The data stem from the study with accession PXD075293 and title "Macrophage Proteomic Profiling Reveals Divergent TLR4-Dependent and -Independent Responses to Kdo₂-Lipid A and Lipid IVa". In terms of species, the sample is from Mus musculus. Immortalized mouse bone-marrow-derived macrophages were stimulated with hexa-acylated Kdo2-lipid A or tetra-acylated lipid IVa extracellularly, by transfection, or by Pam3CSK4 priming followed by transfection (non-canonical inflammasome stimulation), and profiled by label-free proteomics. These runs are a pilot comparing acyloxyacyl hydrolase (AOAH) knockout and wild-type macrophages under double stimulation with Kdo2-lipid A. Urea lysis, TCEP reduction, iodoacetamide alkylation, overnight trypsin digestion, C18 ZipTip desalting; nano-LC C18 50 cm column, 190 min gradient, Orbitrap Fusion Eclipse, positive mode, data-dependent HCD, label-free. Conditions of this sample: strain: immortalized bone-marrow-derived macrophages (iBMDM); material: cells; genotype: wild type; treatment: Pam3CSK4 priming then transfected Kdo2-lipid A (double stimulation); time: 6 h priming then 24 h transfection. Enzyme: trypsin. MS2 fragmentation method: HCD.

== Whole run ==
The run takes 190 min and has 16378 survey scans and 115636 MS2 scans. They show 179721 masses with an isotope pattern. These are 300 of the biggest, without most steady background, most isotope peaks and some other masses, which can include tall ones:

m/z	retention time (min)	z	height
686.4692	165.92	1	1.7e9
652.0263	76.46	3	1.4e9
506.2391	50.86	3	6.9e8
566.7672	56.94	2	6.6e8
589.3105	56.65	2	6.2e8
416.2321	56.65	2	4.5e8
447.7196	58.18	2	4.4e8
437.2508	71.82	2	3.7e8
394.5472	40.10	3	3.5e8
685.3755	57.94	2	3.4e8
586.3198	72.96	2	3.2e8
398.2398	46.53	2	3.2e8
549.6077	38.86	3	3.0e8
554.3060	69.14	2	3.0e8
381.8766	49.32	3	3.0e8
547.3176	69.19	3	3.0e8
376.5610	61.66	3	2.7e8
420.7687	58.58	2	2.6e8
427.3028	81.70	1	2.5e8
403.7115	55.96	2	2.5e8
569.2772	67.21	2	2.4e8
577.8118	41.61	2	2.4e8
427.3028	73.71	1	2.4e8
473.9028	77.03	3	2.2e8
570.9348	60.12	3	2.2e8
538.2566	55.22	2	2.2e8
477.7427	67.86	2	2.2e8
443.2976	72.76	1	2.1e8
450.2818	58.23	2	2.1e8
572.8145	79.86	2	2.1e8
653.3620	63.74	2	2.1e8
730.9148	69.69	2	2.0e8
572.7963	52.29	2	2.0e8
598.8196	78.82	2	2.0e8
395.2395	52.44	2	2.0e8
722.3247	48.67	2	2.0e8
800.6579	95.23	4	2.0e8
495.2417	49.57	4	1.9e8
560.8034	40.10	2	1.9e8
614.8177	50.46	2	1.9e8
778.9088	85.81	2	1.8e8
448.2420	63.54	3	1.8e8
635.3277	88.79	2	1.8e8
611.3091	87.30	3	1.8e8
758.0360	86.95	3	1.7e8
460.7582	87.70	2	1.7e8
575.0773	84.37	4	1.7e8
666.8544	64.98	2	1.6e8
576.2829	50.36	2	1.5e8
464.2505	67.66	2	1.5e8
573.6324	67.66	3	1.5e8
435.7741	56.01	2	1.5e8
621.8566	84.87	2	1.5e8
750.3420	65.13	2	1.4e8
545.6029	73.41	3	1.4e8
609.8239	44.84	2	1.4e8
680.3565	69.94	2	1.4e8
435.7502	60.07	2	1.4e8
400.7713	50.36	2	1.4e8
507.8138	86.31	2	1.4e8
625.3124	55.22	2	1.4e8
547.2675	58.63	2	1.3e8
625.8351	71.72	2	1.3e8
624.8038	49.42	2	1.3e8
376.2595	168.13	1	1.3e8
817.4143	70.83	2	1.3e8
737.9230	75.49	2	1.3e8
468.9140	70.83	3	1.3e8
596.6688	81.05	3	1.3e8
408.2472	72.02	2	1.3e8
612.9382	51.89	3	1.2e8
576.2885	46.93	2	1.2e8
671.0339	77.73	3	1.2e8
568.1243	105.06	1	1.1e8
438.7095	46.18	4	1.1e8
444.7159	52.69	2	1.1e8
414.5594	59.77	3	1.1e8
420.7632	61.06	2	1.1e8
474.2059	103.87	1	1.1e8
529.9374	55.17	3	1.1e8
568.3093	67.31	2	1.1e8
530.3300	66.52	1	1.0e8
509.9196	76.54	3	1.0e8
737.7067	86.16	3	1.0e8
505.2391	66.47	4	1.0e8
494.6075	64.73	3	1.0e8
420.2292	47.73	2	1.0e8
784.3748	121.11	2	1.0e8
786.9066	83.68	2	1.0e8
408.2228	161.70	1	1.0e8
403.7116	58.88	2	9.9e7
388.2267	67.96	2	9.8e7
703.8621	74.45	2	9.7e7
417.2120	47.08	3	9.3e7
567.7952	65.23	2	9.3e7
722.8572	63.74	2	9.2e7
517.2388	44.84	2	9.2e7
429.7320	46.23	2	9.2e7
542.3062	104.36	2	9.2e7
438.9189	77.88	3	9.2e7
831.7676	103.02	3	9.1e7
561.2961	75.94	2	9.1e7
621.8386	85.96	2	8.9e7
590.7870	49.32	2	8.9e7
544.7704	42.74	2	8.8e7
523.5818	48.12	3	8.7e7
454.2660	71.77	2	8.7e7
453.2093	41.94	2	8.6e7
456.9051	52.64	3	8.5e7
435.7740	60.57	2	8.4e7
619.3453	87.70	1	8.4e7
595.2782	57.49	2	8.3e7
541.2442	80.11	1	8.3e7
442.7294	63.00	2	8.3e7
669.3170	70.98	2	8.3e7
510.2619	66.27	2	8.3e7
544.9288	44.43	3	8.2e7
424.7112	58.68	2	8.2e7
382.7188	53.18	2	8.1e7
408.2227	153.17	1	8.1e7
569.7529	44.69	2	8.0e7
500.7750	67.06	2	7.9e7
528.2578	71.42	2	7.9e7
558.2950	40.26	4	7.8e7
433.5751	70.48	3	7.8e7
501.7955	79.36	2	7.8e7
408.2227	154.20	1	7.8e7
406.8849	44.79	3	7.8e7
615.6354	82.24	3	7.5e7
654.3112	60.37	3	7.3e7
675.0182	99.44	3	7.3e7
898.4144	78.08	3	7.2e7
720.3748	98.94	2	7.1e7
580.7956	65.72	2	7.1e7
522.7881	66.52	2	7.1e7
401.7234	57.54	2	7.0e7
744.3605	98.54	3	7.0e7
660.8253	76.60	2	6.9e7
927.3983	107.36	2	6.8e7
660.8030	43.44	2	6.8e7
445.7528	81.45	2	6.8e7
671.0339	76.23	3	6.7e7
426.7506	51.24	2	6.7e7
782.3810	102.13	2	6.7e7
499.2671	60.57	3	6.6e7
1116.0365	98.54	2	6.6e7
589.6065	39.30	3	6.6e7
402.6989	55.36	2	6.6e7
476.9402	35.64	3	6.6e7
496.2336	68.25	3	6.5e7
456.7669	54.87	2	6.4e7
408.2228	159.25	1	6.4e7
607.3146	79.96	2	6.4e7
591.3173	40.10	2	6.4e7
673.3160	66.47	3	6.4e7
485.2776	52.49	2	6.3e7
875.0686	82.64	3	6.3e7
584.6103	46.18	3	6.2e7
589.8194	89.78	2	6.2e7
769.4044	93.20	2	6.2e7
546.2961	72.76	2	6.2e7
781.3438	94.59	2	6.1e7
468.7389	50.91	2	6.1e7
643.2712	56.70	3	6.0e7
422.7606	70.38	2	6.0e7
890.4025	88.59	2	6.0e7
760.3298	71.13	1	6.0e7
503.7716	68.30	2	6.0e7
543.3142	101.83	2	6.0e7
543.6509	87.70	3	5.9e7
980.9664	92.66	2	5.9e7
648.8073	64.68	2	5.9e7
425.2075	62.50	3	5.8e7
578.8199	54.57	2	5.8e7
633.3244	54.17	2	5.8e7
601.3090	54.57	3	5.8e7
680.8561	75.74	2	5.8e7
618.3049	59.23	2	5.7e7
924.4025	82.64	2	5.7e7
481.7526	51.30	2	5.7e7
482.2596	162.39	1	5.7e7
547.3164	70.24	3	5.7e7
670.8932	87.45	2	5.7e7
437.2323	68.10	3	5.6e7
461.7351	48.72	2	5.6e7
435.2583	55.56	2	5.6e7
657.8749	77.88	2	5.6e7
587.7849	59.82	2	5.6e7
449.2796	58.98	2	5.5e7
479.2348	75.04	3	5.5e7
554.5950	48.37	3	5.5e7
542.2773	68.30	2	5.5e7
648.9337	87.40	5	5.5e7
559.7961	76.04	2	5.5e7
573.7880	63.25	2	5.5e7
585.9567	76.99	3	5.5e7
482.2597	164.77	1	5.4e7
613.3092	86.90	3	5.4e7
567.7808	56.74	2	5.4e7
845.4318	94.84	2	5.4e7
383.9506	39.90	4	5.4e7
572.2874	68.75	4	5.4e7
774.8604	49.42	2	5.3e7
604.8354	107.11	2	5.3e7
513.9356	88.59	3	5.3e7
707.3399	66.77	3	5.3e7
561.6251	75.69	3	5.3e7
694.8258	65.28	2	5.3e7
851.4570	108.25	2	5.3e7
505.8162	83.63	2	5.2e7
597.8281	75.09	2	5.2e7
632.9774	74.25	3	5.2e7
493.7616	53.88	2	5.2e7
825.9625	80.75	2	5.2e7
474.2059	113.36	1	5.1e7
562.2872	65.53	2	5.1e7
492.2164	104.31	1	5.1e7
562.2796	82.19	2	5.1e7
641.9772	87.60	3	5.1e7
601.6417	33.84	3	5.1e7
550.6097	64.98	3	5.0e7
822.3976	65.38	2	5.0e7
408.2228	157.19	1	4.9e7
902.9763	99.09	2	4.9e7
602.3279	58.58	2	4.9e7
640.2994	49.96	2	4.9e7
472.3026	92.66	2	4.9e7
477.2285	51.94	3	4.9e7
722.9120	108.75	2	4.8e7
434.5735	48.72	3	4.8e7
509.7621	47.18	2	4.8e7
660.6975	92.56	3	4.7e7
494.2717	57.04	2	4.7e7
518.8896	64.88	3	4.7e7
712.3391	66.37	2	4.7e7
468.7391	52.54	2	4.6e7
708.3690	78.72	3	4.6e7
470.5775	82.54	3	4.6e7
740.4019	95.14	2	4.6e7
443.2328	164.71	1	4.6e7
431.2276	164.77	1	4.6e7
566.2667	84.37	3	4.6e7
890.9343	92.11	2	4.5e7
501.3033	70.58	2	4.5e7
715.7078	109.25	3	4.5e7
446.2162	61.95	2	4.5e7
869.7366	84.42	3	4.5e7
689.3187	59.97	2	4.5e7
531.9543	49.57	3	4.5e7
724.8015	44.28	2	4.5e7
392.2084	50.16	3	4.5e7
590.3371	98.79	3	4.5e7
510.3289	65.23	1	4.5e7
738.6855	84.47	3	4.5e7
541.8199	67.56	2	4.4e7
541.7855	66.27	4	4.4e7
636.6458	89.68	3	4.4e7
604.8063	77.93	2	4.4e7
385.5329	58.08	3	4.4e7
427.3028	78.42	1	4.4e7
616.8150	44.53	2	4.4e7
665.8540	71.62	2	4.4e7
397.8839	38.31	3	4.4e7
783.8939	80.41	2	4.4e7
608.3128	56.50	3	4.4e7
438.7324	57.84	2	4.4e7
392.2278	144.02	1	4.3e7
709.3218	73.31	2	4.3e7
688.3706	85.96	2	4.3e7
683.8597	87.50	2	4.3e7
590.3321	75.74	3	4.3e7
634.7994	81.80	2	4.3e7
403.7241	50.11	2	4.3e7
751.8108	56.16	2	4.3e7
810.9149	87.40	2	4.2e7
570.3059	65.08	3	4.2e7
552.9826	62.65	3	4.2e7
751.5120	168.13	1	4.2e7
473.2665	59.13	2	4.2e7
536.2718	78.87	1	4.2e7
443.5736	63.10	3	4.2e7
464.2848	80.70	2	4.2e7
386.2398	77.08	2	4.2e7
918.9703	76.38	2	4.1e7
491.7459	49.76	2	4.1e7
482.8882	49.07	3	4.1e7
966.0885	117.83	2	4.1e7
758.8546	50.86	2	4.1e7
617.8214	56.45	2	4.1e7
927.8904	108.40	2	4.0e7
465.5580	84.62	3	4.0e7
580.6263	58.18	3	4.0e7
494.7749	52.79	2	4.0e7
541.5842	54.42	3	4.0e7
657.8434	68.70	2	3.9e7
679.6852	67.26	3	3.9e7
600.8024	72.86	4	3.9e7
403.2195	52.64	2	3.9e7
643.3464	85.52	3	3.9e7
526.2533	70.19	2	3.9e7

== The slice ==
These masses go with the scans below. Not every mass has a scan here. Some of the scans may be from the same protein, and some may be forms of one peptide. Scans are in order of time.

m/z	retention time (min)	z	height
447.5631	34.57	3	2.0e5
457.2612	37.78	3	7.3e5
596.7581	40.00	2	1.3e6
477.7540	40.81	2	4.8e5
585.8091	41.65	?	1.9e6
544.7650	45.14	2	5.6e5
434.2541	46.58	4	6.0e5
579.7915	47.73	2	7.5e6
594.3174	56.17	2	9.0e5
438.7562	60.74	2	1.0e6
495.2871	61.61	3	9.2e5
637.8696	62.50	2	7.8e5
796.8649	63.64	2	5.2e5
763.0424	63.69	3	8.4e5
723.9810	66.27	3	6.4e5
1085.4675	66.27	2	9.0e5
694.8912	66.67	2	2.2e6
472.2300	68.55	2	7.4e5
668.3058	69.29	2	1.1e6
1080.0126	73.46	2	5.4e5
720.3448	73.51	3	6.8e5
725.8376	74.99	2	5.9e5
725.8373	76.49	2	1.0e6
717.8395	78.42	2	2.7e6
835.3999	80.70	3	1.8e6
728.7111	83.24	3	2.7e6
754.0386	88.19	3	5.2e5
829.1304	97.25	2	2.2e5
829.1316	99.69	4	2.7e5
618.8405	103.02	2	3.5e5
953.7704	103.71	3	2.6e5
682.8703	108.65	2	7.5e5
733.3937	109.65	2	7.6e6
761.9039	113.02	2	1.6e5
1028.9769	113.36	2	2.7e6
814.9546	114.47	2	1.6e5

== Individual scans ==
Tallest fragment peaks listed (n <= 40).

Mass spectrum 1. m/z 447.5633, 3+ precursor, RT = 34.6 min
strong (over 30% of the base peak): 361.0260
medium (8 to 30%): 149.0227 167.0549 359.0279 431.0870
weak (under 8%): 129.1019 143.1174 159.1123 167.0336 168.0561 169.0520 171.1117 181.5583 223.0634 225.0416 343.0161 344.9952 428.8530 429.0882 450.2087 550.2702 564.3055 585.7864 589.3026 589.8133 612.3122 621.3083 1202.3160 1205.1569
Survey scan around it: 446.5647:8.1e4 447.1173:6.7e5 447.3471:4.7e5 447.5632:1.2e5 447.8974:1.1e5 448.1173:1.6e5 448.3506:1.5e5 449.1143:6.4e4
First choice: VAASLHNTPM[+15.9949]GAR
Assignment confidence: 0.90
Alternatives: none
Labelled peaks: {"143.1174": "a2", "171.1117": "b2", "450.2087": "y4", "550.2702": "y10++", "585.7864": "y11++", "589.3026": "y12-CH4SO++", "612.3122": "y12-H2O++", "621.3083": "y12++"}

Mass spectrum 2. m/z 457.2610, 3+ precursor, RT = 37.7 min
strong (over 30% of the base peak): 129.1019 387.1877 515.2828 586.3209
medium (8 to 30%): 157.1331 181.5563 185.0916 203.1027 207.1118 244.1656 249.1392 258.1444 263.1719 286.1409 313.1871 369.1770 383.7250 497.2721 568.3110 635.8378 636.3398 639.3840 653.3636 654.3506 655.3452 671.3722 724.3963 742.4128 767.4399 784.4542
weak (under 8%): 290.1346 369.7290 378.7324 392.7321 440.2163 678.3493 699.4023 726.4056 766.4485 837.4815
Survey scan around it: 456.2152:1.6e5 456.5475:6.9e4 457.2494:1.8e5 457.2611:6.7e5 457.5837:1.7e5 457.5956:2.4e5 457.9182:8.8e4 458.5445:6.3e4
First choice: DGKVLASLAGVDPK
Assignment confidence: 0.90
Alternatives: none
Labelled peaks: {"129.1019": "y1-H2O", "244.1656": "y2", "249.1392": "y5-H2O++", "258.1444": "y5++", "369.1770": "internal GVDP", "383.7250": "b8-H2O++", "392.7321": "b8++", "497.2721": "y5-H2O", "515.2828": "y5", "568.3110": "y6-H2O", "586.3209": "y6", "653.3636": "b7-H2O", "654.3506": "b7-NH3", "671.3722": "b7", "699.4023": "y7", "766.4485": "b8-H2O", "784.4542": "b8", "837.4815": "b9-H2O"}

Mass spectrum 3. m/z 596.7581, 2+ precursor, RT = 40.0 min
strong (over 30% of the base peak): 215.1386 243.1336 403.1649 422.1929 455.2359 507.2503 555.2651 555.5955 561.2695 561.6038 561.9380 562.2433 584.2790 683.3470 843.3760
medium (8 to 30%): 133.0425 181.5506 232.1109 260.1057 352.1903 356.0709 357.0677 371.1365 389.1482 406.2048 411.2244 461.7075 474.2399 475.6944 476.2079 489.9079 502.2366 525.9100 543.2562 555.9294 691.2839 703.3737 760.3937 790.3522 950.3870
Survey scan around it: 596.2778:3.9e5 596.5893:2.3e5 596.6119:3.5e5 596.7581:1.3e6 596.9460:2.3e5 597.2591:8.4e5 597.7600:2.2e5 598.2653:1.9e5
First choice: LEC[+57.0215]VEP[+15.9949]NC[+57.0215]R
Assignment confidence: 0.65
Alternatives: none
Labelled peaks: {"133.0425": "Imm-C(cam)", "215.1386": "a2", "243.1336": "b2", "371.1365": "internal EC[+57.0215]V-H2O", "389.1482": "internal EC[+57.0215]V", "403.1649": "b3", "474.2399": "a4", "475.6944": "y7++", "502.2366": "b4", "562.2433": "y4", "691.2839": "y5", "790.3522": "y6", "950.3870": "y7"}

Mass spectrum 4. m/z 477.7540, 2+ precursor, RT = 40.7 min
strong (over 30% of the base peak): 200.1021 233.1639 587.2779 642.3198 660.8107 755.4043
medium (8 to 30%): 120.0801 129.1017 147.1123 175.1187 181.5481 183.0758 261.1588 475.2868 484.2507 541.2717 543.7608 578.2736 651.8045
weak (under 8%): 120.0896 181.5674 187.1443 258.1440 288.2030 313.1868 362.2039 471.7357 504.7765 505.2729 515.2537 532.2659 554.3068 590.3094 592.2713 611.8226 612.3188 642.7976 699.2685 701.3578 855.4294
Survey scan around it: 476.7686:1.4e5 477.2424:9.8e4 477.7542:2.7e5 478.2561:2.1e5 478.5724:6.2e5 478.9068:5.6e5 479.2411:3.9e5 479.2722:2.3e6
First choice: AQITGPPDR
Assignment confidence: 0.99
Alternatives: none
Labelled peaks: {"175.1187": "y1", "183.0758": "b2-NH3", "200.1021": "b2", "313.1868": "b3", "484.2507": "y4", "541.2717": "y5", "642.3198": "y6", "755.4043": "y7"}

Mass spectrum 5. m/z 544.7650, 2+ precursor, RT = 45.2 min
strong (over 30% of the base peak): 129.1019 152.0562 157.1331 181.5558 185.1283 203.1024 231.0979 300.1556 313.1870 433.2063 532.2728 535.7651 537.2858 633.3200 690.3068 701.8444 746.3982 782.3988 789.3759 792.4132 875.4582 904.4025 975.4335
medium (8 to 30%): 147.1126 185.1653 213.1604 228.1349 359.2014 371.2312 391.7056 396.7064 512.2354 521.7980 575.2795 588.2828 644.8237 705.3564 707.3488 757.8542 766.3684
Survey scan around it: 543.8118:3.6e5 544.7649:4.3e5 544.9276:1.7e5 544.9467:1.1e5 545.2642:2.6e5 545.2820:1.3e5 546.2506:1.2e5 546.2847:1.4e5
First choice: IADVDTDSPR
Assignment confidence: 0.99
Alternatives: none
Labelled peaks: {"157.1331": "a2", "185.1283": "b2", "300.1556": "b3", "359.2014": "y3", "535.7651": "parent-H2O++", "575.2795": "y5", "690.3068": "y6", "789.3759": "y7", "904.4025": "y8", "975.4335": "y9"}

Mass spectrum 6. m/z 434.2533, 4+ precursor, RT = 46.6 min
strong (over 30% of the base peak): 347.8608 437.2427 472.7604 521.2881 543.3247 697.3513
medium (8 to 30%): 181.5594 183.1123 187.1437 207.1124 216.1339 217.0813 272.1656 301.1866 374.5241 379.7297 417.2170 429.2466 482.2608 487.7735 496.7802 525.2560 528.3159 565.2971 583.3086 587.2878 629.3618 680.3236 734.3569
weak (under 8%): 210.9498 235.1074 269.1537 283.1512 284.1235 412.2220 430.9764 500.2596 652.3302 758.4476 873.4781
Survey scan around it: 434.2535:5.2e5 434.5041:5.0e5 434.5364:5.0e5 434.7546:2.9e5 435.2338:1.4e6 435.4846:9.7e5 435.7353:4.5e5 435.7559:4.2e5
First choice: TLHQSKPVTITVQGPK
Assignment confidence: 0.90
Alternatives: none
Labelled peaks: {"187.1437": "a2", "301.1866": "y3", "412.2220": "y4-NH3", "429.2466": "y4", "487.7735": "b9-H2O++", "496.7802": "b9++", "528.3159": "y5", "629.3618": "y6"}

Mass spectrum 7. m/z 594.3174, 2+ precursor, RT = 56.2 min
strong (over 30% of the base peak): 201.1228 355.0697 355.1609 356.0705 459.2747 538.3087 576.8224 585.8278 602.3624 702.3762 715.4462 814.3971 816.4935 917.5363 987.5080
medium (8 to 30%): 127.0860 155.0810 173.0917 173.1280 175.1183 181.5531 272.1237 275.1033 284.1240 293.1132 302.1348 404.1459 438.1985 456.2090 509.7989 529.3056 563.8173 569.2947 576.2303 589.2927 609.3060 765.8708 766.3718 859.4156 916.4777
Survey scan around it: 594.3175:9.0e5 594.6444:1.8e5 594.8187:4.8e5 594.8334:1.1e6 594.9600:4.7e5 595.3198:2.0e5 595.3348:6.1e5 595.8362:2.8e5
First choice: VTADVINAAE[+57.0215]K
Assignment confidence: 0.30
Alternatives: VTADVINAAEK[+57.0215] 0.05
Localization is not certain.
Labelled peaks (best match): {"173.1280": "a2", "201.1228": "b2", "589.2927": "y5", "702.3762": "y6", "916.4777": "y8", "987.5080": "y9"}

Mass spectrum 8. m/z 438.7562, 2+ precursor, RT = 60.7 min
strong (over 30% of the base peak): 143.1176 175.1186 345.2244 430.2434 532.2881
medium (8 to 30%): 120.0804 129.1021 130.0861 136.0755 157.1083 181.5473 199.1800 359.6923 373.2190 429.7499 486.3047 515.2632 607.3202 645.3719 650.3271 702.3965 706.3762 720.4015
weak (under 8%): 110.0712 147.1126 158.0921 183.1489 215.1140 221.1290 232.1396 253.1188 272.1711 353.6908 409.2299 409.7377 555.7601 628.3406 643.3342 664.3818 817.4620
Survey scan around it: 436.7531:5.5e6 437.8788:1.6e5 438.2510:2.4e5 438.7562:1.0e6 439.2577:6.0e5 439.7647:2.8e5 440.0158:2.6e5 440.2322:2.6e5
First choice: RIFDLGR
Assignment confidence: 0.99
Alternatives: none
Labelled peaks: {"120.0804": "Imm-F", "157.1083": "y1-H2O", "158.0921": "y1-NH3", "175.1186": "y1", "215.1140": "y2-NH3", "232.1396": "y2", "345.2244": "y3", "429.7499": "parent-H2O++", "430.2434": "parent-NH3++", "515.2632": "b4-NH3", "532.2881": "b4", "607.3202": "y5", "628.3406": "b5-NH3", "645.3719": "b5", "702.3965": "b6", "720.4015": "y6"}

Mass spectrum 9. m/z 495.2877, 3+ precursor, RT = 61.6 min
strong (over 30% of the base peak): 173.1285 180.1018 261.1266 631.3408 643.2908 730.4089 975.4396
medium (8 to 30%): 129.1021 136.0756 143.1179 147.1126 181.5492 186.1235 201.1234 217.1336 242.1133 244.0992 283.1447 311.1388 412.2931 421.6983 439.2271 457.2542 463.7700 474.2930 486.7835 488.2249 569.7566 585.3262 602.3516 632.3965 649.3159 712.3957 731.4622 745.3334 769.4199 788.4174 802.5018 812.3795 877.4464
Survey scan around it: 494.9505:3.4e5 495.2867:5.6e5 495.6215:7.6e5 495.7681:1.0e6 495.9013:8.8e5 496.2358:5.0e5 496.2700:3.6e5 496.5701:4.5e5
First choice: K[+57.0215]ILQDGGLQVVEK
Assignment confidence: 0.20
Alternatives: [+57.0215]-KILQDGGLQVVEK 0.15
Localization is not certain.
Labelled peaks (best match): {"129.1021": "y1-H2O", "147.1126": "y1", "412.2931": "b3", "474.2930": "y4", "585.3262": "y5-NH3", "602.3516": "y5", "712.3957": "b6", "769.4199": "b7"}

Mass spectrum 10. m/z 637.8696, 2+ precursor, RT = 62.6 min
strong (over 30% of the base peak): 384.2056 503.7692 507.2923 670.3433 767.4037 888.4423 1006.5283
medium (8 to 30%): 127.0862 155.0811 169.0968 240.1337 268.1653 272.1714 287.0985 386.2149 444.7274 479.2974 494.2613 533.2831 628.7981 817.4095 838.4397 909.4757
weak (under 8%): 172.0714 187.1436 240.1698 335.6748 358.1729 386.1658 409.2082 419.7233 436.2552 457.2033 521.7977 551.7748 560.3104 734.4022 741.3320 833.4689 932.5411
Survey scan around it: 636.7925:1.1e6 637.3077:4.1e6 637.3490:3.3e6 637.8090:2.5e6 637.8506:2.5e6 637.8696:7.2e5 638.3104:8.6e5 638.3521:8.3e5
First choice: TIQVVTQGTSLK
Assignment confidence: 0.70
Alternatives: none
Labelled peaks: {"187.1436": "a2", "521.7977": "y10-H2O++", "734.4022": "y7", "833.4689": "y8", "932.5411": "y9"}

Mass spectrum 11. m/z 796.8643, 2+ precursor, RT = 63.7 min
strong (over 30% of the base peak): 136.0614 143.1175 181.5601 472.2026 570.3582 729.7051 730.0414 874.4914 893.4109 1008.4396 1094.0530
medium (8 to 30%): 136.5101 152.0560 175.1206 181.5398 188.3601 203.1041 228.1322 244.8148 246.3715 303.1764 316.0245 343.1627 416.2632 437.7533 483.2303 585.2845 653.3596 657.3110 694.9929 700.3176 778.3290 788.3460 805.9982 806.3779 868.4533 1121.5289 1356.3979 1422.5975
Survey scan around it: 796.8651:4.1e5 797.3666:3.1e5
First choice: [+57.0215]-IGDELDSNM[+15.9949]ELQR
Assignment confidence: 0.85
Alternatives: none
Labelled peaks: {"143.1175": "a1", "175.1206": "y1", "228.1322": "b2", "303.1764": "y2", "343.1627": "b3", "416.2632": "y3", "472.2026": "b4", "585.2845": "b5", "700.3176": "b6", "788.3460": "parent-NH3++", "806.3779": "y6", "893.4109": "y7", "1008.4396": "y8", "1121.5289": "y9", "1422.5975": "y12"}

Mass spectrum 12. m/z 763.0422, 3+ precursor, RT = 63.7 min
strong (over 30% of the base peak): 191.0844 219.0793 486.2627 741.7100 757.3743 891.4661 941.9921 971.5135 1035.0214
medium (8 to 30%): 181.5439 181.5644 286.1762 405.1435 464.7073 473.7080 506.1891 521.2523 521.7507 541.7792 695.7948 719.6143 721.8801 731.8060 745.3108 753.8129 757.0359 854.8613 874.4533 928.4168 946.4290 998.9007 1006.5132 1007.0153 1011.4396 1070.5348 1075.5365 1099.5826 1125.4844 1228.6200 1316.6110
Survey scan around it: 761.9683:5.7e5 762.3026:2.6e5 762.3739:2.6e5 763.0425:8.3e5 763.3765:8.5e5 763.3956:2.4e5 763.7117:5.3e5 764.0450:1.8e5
First choice: M[+15.9949]AGETPELTLEQPPQDASTKK
Assignment confidence: 0.99
Alternatives: none
Labelled peaks: {"191.0844": "a2", "219.0793": "b2", "405.1435": "b4", "486.2627": "y9++", "506.1891": "b5", "541.7792": "y10-NH3++", "721.8801": "y13++", "741.7100": "parent-CH4SO+++", "757.0359": "parent-H2O+++", "757.3743": "parent-NH3+++", "874.4533": "y8", "891.4661": "y16++", "928.4168": "b9-H2O", "941.9921": "y17++", "946.4290": "b9", "971.5135": "y9", "1006.5132": "y18++", "1007.0153": "y18++ isotope", "1035.0214": "y19++", "1070.5348": "y20++", "1099.5826": "y10", "1228.6200": "y11", "1316.6110": "b12"}

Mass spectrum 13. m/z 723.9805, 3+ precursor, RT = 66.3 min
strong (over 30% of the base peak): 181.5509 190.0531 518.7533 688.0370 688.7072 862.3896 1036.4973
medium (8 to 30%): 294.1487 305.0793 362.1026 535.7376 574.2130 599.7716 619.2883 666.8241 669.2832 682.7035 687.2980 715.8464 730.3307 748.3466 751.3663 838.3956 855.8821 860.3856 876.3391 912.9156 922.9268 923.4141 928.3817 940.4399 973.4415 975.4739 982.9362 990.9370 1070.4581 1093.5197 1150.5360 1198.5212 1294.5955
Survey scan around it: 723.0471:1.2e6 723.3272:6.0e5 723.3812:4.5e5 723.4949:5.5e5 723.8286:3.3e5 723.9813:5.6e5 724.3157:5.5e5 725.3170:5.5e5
First choice: [+42.0106]-M[+15.9949]DGSGEQLGSGGPTSSEQIM[+15.9949]K
Assignment confidence: 0.99
Alternatives: none
Labelled peaks: {"190.0531": "b1", "294.1487": "y2", "305.0793": "b2", "362.1026": "b3", "518.7533": "y9++", "619.2883": "y12++", "751.3663": "y6", "838.3956": "y7", "876.3391": "b8", "990.9370": "y20++", "1036.4973": "y9", "1093.5197": "y10", "1150.5360": "y11", "1294.5955": "y13"}

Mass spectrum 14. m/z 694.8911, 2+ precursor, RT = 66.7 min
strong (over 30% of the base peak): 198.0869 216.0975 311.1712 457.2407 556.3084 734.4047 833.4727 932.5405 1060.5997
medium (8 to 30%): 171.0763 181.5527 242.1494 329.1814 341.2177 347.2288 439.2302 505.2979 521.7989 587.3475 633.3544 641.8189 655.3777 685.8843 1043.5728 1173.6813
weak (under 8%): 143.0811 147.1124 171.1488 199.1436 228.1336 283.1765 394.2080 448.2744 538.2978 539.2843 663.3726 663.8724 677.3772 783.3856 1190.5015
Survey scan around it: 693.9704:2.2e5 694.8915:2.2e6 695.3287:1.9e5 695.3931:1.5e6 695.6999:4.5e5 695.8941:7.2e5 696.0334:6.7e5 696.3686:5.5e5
First choice: [+57.0215]-GTIQVVTQGTSLK
Assignment confidence: 0.40
Alternatives: none
Labelled peaks: {"147.1124": "y1", "171.1488": "internal VV-CO", "198.0869": "b2-H2O", "199.1436": "internal VV", "216.0975": "b2", "228.1336": "internal QV", "242.1494": "internal IQ", "311.1712": "b3-H2O", "329.1814": "b3", "341.2177": "internal IQV", "347.2288": "y3", "439.2302": "b4-H2O", "448.2744": "y4", "457.2407": "b4", "505.2979": "y5", "521.7989": "y10-H2O++", "538.2978": "b5-H2O", "539.2843": "b5-NH3", "556.3084": "b5", "587.3475": "y11++", "633.3544": "y6", "655.3777": "b6", "685.8843": "parent-H2O++", "734.4047": "y7", "833.4727": "y8", "932.5405": "y9", "1043.5728": "y10-NH3", "1060.5997": "y10", "1173.6813": "y11"}

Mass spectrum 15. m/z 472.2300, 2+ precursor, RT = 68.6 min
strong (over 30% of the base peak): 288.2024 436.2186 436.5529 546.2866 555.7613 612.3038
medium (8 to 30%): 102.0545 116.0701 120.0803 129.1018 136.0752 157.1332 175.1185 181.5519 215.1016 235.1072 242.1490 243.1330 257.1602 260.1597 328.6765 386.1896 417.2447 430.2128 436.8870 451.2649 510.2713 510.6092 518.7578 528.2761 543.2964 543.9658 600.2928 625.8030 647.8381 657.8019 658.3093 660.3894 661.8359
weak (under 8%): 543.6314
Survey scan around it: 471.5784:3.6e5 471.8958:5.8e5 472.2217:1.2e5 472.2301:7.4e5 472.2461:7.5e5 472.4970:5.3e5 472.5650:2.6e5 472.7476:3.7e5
First choice: DVYDYLR
Assignment confidence: 0.60
Alternatives: none
Labelled peaks: {"136.0752": "Imm-Y", "175.1185": "y1", "215.1016": "b2", "288.2024": "y2", "451.2649": "y3"}

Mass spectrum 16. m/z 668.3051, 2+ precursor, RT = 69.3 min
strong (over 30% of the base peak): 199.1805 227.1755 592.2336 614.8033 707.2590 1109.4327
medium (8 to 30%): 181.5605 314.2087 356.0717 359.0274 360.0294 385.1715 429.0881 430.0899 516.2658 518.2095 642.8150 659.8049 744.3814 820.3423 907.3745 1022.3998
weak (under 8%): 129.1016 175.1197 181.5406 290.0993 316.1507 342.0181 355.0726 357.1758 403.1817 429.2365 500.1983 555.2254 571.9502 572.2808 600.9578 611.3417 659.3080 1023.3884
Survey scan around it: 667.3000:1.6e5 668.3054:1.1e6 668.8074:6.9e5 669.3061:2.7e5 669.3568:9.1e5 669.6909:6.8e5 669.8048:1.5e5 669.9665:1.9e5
First choice: LISDSLDPC[+57.0215]C[+57.0215]R
Assignment confidence: 0.99
Alternatives: none
Labelled peaks: {"175.1197": "y1", "199.1805": "a2", "227.1755": "b2", "290.0993": "internal SDS", "314.2087": "b3", "316.1507": "internal ISD", "403.1817": "internal ISDS", "429.2365": "b4", "516.2658": "b5", "555.2254": "y9++", "592.2336": "y4", "611.3417": "b6-H2O", "659.3080": "parent-H2O++", "707.2590": "y5", "744.3814": "b7", "820.3423": "y6", "907.3745": "y7", "1022.3998": "y8", "1109.4327": "y9"}

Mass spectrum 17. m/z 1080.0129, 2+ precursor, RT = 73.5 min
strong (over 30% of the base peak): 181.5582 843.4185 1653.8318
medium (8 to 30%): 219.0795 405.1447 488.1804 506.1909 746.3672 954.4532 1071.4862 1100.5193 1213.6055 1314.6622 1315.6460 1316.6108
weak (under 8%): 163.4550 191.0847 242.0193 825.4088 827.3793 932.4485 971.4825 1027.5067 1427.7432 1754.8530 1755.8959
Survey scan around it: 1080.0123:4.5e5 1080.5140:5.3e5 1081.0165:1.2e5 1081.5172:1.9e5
Against scan 12, this peptide measures about 128.09 Da lighter. Shared peaks include that scan's b2, b4, b5 and b12. Moved by the same mass: scan 12's y8 to 746.3672 (y7 here), y9 to 843.4185 (y8 here), y10 to 971.4825 (y9 here), y11 to 1100.5193 (y10 here).
First choice: M[+15.9949]AGETPELTLEQPPQDASTK
Assignment confidence: 0.99
Alternatives: none
Labelled peaks: {"191.0847": "a2", "219.0795": "b2", "405.1447": "b4", "488.1804": "b5-H2O", "506.1909": "b5", "746.3672": "y7", "825.4088": "y8-H2O", "843.4185": "y8", "954.4532": "y9-NH3", "971.4825": "y9", "1071.4862": "parent-NH3++", "1100.5193": "y10", "1213.6055": "y11", "1314.6622": "y12", "1316.6108": "b12", "1427.7432": "y13", "1653.8318": "y15"}

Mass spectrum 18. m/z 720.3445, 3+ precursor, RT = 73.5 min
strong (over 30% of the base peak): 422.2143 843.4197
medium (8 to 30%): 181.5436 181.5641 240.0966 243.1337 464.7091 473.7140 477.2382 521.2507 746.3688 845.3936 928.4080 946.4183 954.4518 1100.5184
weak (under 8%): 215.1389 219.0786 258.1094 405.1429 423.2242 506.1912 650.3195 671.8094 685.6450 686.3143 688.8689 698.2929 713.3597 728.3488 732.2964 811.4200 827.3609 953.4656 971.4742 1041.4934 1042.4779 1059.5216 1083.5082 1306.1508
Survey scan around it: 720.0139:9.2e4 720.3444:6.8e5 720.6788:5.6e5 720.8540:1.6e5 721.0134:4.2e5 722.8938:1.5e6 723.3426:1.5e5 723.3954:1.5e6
Same neutral mass as scan 17, in a different charge state and at about the same time. Shared peaks include that scan's b2, b4, b5, y7, y8, y9 and y10.
First choice: M[+15.9949]AGETPELTLEQPPQDASTK
Assignment confidence: 0.99
Alternatives: none
Labelled peaks: {"215.1389": "internal LT", "219.0786": "b2", "240.0966": "internal EQ-H2O", "243.1337": "internal EL", "258.1094": "internal EQ", "405.1429": "b4", "422.2143": "y8++", "477.2382": "y9-H2O++", "506.1912": "b5", "521.2507": "y5", "728.3488": "y7-H2O", "732.2964": "b7", "746.3688": "y7", "827.3609": "b8-H2O", "843.4197": "y8", "928.4080": "b9-H2O", "946.4183": "b9", "953.4656": "y9-H2O", "954.4518": "y9-NH3", "971.4742": "y9", "1041.4934": "b10-H2O", "1083.5082": "y10-NH3", "1100.5184": "y10"}

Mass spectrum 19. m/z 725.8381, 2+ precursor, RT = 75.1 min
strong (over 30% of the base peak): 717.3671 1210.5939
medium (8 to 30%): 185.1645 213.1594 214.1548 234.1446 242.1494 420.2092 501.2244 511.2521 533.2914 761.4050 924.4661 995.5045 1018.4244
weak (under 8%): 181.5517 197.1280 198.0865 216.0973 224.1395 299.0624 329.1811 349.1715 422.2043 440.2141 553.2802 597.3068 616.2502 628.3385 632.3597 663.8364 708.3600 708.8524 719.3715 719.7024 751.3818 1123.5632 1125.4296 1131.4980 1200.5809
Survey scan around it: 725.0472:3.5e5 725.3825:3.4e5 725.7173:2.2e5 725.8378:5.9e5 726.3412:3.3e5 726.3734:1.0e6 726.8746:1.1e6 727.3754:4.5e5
First choice: VLISDSLDP[+15.9949]C[+57.0215]C[+57.0215]R
Assignment confidence: 0.30
Alternatives: none
Labelled peaks: {"185.1645": "a2", "213.1594": "b2", "1125.4296": "y9"}

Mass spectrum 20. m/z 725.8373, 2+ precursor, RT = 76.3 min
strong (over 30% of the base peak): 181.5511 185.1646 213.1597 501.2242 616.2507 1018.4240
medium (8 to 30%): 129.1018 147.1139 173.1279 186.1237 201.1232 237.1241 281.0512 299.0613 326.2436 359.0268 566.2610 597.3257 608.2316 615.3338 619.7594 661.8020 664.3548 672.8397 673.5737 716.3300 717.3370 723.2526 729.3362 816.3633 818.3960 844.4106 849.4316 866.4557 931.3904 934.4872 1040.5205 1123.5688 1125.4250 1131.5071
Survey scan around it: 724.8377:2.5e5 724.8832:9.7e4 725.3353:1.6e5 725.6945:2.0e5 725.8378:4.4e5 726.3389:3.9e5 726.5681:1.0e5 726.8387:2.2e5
First choice: VLISDSLDP[+15.9949]C[+57.0215]C[+57.0215]R
Assignment confidence: 0.40
Alternatives: none
Labelled peaks: {"185.1646": "a2", "213.1597": "b2", "326.2436": "b3", "597.3257": "b6-H2O", "608.2316": "y4", "615.3338": "b6", "619.7594": "y10++", "723.2526": "y5", "1125.4250": "y9"}

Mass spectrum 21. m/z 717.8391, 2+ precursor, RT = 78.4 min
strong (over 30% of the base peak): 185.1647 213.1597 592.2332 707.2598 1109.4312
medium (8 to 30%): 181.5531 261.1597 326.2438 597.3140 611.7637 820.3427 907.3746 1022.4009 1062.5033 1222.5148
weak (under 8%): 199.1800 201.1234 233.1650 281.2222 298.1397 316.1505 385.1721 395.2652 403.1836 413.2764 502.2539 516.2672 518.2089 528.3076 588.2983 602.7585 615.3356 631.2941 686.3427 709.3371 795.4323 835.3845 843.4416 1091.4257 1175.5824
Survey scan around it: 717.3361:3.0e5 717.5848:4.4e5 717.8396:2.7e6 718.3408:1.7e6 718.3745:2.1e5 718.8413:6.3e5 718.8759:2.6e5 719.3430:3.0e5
Against scan 16, the neutral mass is about 99.07 Da heavier. Recurring here: scan 16's y4, y5, y6, y7, y8 and y9. Shifted by that mass: that scan's b2 to 326.2438 (b3 here), b3 to 413.2764 (b4 here), b4 to 528.3076 (b5 here), b5 to 615.3356 (b6 here), b7 to 843.4416 (b8 here).
First choice: VLISDSLDPC[+57.0215]C[+57.0215]R
Assignment confidence: 0.99
Alternatives: none
Labelled peaks: {"185.1647": "a2", "201.1234": "internal IS", "213.1597": "b2", "298.1397": "internal ISD-H2O", "316.1505": "internal ISD", "326.2438": "b3", "395.2652": "b4-H2O", "403.1836": "internal ISDS", "413.2764": "b4", "528.3076": "b5", "592.2332": "y4", "602.7585": "y10-H2O++", "611.7637": "y10++", "615.3356": "b6", "707.2598": "y5", "820.3427": "y6", "843.4416": "b8", "907.3746": "y7", "1022.4009": "y8", "1091.4257": "y9-H2O", "1109.4312": "y9", "1222.5148": "y10"}

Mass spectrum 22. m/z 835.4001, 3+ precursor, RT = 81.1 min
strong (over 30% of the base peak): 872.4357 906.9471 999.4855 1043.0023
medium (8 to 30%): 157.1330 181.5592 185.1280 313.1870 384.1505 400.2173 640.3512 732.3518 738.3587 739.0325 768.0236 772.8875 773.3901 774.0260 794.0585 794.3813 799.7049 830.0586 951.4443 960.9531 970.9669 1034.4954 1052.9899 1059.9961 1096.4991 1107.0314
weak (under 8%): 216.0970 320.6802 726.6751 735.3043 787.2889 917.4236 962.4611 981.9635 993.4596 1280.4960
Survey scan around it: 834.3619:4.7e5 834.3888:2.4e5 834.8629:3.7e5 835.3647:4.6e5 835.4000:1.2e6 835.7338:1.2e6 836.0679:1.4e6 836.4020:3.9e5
First choice: no confident match

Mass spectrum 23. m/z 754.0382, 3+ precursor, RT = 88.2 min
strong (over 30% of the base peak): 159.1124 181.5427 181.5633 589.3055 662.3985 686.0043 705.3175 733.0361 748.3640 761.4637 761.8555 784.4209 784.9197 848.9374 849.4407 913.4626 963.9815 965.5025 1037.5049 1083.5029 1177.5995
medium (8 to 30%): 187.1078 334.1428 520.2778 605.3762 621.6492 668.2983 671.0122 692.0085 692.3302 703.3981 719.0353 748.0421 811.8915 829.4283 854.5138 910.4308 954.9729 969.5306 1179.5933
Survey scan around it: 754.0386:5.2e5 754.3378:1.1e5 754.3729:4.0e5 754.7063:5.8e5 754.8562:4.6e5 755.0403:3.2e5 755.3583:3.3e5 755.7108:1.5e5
First choice: SVM[+15.9949]TEEYKVPDGM[+15.9949]VGFIIGR
Assignment confidence: 0.90
Alternatives: none
Labelled peaks: {"159.1124": "a2", "187.1078": "b2", "334.1428": "b3", "520.2778": "internal EYKV", "589.3055": "y11++", "605.3762": "y5", "662.3985": "y6", "668.2983": "b12-NH3++", "692.0085": "y18+++", "748.3640": "parent-NH3+++", "761.4637": "y7", "784.4209": "y14++", "784.9197": "y14++ isotope", "848.9374": "y15++", "849.4407": "y15++ isotope", "913.4626": "y16++", "954.9729": "y17-H2O++", "963.9815": "y17++", "1037.5049": "y18++", "1083.5029": "b9", "1177.5995": "y11"}

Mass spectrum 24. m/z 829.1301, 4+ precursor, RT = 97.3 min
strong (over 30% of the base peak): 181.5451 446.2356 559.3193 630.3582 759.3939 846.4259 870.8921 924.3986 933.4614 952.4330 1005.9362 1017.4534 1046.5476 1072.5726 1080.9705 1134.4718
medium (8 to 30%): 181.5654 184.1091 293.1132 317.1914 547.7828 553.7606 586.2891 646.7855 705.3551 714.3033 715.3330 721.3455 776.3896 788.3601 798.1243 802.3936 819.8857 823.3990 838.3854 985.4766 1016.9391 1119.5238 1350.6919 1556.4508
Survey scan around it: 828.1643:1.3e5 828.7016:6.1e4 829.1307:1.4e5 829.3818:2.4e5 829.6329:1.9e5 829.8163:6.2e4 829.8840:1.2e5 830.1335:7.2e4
First choice: AKVDEFP[+15.9949]LC[+57.0215]GHM[+15.9949]VSDEYEQLSSEALEAAR
Assignment confidence: 0.15
Alternatives: AKVDEFPLC[+57.0215]GH[+15.9949]M[+15.9949]VSDEYEQLSSEALEAAR 0.15
Localization is not certain.
Labelled peaks (best match): {"293.1132": "internal EY", "317.1914": "y3", "446.2356": "y4", "559.3193": "y5", "630.3582": "y6", "759.3939": "y7", "846.4259": "y8", "924.3986": "b16++", "933.4614": "y9", "1005.9362": "b17++", "1046.5476": "y10", "1119.5238": "y20++", "1134.4718": "b19++"}

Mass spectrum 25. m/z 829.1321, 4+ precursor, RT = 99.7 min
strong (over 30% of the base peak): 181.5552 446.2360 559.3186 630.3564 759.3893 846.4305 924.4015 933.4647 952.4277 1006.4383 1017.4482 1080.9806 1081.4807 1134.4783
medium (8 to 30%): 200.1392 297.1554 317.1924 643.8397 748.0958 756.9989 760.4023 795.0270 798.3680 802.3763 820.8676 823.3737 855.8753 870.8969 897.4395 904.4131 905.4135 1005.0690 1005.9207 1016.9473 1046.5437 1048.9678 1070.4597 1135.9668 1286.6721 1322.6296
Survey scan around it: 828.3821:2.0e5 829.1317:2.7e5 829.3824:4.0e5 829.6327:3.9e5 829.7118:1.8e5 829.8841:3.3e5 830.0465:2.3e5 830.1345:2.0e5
First choice: AKVDEFP[+15.9949]LC[+57.0215]GHM[+15.9949]VSDEYEQLSSEALEAAR
Assignment confidence: 0.35
Alternatives: AKVDEFPLC[+57.0215]GH[+15.9949]M[+15.9949]VSDEYEQLSSEALEAAR 0.30
Localization is not certain.
Labelled peaks (best match): {"200.1392": "b2", "317.1924": "y3", "446.2360": "y4", "559.3186": "y5", "630.3564": "y6", "759.3893": "y7", "798.3680": "y14++", "802.3763": "b14++", "823.3737": "b21+++", "846.4305": "y8", "924.4015": "b16++", "933.4647": "y9", "1005.9207": "b17++", "1046.5437": "y10", "1070.4597": "b18++", "1081.4807": "y28+++", "1134.4783": "b19++"}

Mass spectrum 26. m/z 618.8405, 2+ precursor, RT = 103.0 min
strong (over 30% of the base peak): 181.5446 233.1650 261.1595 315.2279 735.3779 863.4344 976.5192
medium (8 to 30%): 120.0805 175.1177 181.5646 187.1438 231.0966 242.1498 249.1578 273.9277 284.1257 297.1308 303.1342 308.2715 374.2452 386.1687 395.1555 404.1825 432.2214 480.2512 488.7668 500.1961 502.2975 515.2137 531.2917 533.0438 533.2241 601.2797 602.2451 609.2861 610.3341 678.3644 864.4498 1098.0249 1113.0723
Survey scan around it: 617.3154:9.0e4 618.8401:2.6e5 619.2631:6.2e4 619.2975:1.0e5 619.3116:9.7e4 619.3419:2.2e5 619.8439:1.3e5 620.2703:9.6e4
First choice: FLLQGFIQDR
Assignment confidence: 0.99
Alternatives: none
Labelled peaks: {"120.0805": "Imm-F", "175.1177": "y1", "233.1650": "a2", "242.1498": "internal LQ", "261.1595": "b2", "374.2452": "b3", "432.2214": "y7++", "480.2512": "y8-NH3++", "488.7668": "y8++", "502.2975": "b4", "531.2917": "y4", "610.3341": "parent-NH3++", "678.3644": "y5", "735.3779": "y6", "863.4344": "y7", "976.5192": "y8"}

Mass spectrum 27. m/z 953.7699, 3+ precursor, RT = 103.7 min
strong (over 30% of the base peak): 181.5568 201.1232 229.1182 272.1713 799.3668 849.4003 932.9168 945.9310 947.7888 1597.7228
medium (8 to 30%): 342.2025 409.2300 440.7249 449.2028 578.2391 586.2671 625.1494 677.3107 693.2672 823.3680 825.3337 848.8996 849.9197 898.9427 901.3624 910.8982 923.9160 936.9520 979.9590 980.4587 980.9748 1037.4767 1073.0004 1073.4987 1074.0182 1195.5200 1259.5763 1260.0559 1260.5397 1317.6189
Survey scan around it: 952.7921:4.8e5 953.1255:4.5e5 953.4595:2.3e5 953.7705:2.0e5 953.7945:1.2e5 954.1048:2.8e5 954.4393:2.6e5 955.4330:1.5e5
First choice: DLLEDEADYVVPVEDNDENYIHPR
Assignment confidence: 0.90
Alternatives: none
Labelled peaks: {"201.1232": "a2", "229.1182": "b2", "272.1713": "y2", "342.2025": "b3", "409.2300": "y3", "449.2028": "internal ADYV", "586.2671": "b5", "799.3668": "y13++", "848.8996": "y14++", "849.4003": "y14++ isotope", "979.9590": "y16++", "980.4587": "y16++ isotope", "1037.4767": "y17++", "1073.0004": "y18++", "1073.4987": "y18++ isotope", "1597.7228": "y13"}

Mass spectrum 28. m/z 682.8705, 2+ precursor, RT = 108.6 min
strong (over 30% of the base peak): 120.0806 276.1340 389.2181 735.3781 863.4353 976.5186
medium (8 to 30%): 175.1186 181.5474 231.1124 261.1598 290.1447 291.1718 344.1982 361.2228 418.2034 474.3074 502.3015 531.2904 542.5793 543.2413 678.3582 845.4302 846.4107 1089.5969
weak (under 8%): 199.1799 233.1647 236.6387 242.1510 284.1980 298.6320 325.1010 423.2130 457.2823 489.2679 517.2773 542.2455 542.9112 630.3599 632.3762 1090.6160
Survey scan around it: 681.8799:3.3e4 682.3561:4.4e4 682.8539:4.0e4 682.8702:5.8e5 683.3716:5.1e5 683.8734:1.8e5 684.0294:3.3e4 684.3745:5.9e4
Relative to scan 26, the neutral mass is about 128.06 Da heavier. Shared peaks include scan 26's y1, y4, y5, y6, y7 and y8. Shifted by that mass: scan 26's b2 to 389.2181 (b4 here), b3 to 502.3015 (b5 here), b4 to 630.3599 (b6 here).
First choice: GAFLLQGFIQDR
Assignment confidence: 0.99
Alternatives: none
Labelled peaks: {"120.0806": "Imm-F", "175.1186": "y1", "233.1647": "internal FL-CO", "242.1510": "internal LQ", "261.1598": "internal FL", "276.1340": "b3", "290.1447": "y2", "361.2228": "a4", "389.2181": "b4", "418.2034": "y3", "423.2130": "y7-H2O++", "474.3074": "a5", "502.3015": "b5", "531.2904": "y4", "630.3599": "b6", "678.3582": "y5", "735.3781": "y6", "845.4302": "y7-H2O", "846.4107": "y7-NH3", "863.4353": "y7", "976.5186": "y8", "1089.5969": "y9"}

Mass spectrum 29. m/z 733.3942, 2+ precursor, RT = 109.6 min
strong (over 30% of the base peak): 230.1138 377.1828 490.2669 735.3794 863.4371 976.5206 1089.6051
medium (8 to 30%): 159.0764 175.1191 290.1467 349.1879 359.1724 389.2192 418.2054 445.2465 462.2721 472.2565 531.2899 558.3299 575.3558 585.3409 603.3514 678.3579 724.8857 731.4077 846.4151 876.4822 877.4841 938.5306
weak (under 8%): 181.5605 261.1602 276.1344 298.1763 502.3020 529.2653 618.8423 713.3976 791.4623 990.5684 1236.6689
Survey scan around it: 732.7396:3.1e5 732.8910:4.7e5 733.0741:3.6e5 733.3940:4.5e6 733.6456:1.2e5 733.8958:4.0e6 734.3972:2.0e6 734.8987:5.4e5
Relative to scan 28, this peptide measures about 101.05 Da heavier. The peaks in common include scan 28's y2, y3, y4, y5, y6, y7, y8 and y9. Shifted by that mass: scan 28's b3 to 377.1828 (b4 here), b4 to 490.2669 (b5 here), b5 to 603.3514 (b6 here), b6 to 731.4077 (b7 here).
First choice: TGAFLLQGFIQDR
Assignment confidence: 0.99
Alternatives: none
Labelled peaks: {"159.0764": "b2", "175.1191": "y1", "230.1138": "b3", "261.1602": "internal FL", "276.1344": "internal GAF", "290.1467": "y2", "349.1879": "a4", "359.1724": "b4-H2O", "377.1828": "b4", "389.2192": "internal FIQ", "418.2054": "y3", "462.2721": "a5", "472.2565": "b5-H2O", "490.2669": "b5", "502.3020": "internal FLLQ", "531.2899": "y4", "575.3558": "a6", "585.3409": "b6-H2O", "603.3514": "b6", "618.8423": "y10++", "678.3579": "y5", "713.3976": "b7-H2O", "724.8857": "parent-NH3++", "731.4077": "b7", "735.3794": "y6", "846.4151": "y7-NH3", "863.4371": "y7", "976.5206": "y8", "1089.6051": "y9", "1236.6689": "y10"}

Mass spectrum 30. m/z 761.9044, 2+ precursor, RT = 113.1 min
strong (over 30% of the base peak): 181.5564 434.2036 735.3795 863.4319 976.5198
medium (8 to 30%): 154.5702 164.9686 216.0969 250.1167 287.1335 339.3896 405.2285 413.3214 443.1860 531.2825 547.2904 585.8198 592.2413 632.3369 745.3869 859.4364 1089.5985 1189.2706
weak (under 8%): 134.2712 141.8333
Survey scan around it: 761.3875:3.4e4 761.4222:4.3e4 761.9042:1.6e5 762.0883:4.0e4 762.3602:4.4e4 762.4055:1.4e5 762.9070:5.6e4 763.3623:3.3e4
Compared with scan 29, the neutral mass is about 57.02 Da heavier. Recurring here: scan 29's y4, y6, y7, y8 and y9. Moved by the same mass: that scan's b2 to 216.0969, b3 to 287.1335, b4 to 434.2036, b5 to 547.2904.
First choice: [+57.0215]-TGAFLLQGFIQDR
Assignment confidence: 0.70
Alternatives: none
Labelled peaks: {"216.0969": "b2", "287.1335": "b3", "434.2036": "b4", "531.2825": "y4", "547.2904": "b5", "735.3795": "y6", "863.4319": "y7", "976.5198": "y8", "1089.5985": "y9"}

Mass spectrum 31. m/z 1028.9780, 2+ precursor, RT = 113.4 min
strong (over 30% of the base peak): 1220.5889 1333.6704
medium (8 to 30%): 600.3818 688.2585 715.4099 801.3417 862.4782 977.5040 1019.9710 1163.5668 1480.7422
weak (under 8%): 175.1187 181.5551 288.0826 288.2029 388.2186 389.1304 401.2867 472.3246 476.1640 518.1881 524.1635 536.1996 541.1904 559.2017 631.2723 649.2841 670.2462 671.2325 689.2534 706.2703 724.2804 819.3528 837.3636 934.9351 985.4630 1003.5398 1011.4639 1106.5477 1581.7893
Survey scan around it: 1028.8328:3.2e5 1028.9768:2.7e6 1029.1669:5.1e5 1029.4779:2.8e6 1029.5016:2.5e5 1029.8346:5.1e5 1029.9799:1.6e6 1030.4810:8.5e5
First choice: no peptide assigned

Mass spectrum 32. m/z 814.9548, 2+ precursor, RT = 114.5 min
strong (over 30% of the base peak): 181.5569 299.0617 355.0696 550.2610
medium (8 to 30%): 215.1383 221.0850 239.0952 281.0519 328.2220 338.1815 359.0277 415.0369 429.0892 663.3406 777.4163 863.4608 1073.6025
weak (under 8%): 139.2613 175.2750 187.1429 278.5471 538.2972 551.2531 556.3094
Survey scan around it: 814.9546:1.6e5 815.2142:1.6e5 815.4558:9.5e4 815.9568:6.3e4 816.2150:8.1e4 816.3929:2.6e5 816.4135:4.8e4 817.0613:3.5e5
First choice: TLLNNPLSIIPDYR
Assignment confidence: 0.99
Alternatives: none
Labelled peaks: {"187.1429": "a2", "215.1383": "b2", "328.2220": "b3", "338.1815": "y2", "538.2972": "b5-H2O", "550.2610": "y4", "556.3094": "b5", "663.3406": "y5", "863.4608": "y7", "1073.6025": "y9"}

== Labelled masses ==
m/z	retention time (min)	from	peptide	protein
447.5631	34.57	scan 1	VAASLHNTPM[+15.9949]GAR	Abt1
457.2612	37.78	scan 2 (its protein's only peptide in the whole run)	DGKVLASLAGVDPK	Cep120 (rests on one peptide)
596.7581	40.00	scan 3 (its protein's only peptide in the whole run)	LEC[+57.0215]VEP[+15.9949]NC[+57.0215]R (uncertain)	Rpl36a, if the peptide is right (rests on one peptide)
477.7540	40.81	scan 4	AQITGPPDR	Fubp1
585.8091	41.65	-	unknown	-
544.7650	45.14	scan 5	IADVDTDSPR	Bax
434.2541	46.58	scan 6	TLHQSKPVTITVQGPK	Fcgr2
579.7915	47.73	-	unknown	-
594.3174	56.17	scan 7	VTADVINAAE[+57.0215]K (only a guess)	Phgdh, if the peptide is right
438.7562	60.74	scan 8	RIFDLGR	Rpl10 (or a close relative)
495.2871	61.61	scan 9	K[+57.0215]ILQDGGLQVVEK (only a guess)	Phgdh, if the peptide is right
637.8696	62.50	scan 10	TIQVVTQGTSLK (uncertain)	Phgdh, if the peptide is right
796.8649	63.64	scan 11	[+57.0215]-IGDELDSNM[+15.9949]ELQR	Bax
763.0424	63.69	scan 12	M[+15.9949]AGETPELTLEQPPQDASTKK	Bax
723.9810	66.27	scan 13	[+42.0106]-M[+15.9949]DGSGEQLGSGGPTSSEQIM[+15.9949]K	Bax
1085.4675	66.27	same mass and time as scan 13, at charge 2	[+42.0106]-M[+15.9949]DGSGEQLGSGGPTSSEQIM[+15.9949]K	Bax
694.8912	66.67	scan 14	[+57.0215]-GTIQVVTQGTSLK (only a guess)	Phgdh, if the peptide is right
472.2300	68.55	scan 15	DVYDYLR (uncertain)	-
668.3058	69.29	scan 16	LISDSLDPC[+57.0215]C[+57.0215]R	Phgdh
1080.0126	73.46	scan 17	M[+15.9949]AGETPELTLEQPPQDASTK	Bax
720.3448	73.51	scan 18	M[+15.9949]AGETPELTLEQPPQDASTK	Bax
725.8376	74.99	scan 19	VLISDSLDP[+15.9949]C[+57.0215]C[+57.0215]R (only a guess)	Phgdh, if the peptide is right
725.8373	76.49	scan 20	VLISDSLDP[+15.9949]C[+57.0215]C[+57.0215]R (only a guess)	Phgdh, if the peptide is right
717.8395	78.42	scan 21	VLISDSLDPC[+57.0215]C[+57.0215]R	Phgdh
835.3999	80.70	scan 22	unknown	-
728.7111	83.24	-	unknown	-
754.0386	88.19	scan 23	SVM[+15.9949]TEEYKVPDGM[+15.9949]VGFIIGR	Fubp1
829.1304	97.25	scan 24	AKVDEFP[+15.9949]LC[+57.0215]GHM[+15.9949]VSDEYEQLSSEALEAAR (only a guess)	Rpl10 (or a close relative), if the peptide is right
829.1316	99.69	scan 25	AKVDEFP[+15.9949]LC[+57.0215]GHM[+15.9949]VSDEYEQLSSEALEAAR (only a guess)	Rpl10 (or a close relative), if the peptide is right
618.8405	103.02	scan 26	FLLQGFIQDR	Bax
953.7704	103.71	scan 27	DLLEDEADYVVPVEDNDENYIHPR	Blnk
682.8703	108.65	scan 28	GAFLLQGFIQDR	Bax
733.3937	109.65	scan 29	TGAFLLQGFIQDR	Bax
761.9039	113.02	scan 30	[+57.0215]-TGAFLLQGFIQDR (uncertain)	Bax, if the peptide is right
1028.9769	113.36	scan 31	unknown	-
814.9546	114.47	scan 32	TLLNNPLSIIPDYR	Nisch

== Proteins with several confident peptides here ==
- Scans 4 and 23: 2 peptides of Far upstream element-binding protein 1 (Fubp1, Q91WJ8). These scans cover residues 95-114 and 319-327 of its 651 residues.
- Scans 5, 11, 12, 13, 17, 18, 26, 28 and 29: 8 peptides of Apoptosis regulator BAX (Bax, Q07813). These scans cover residues 1-34, 38-58, 66-78 and 80-89 of its 192 residues. Scan 30 may belong here too.
- Scans 16 and 21: 2 peptides of D-3-phosphoglycerate dehydrogenase (Phgdh, Q61753). These scans cover residues 9-20 of its 533 residues. Scans 7, 9, 10, 14, 19 and 20 may belong here too.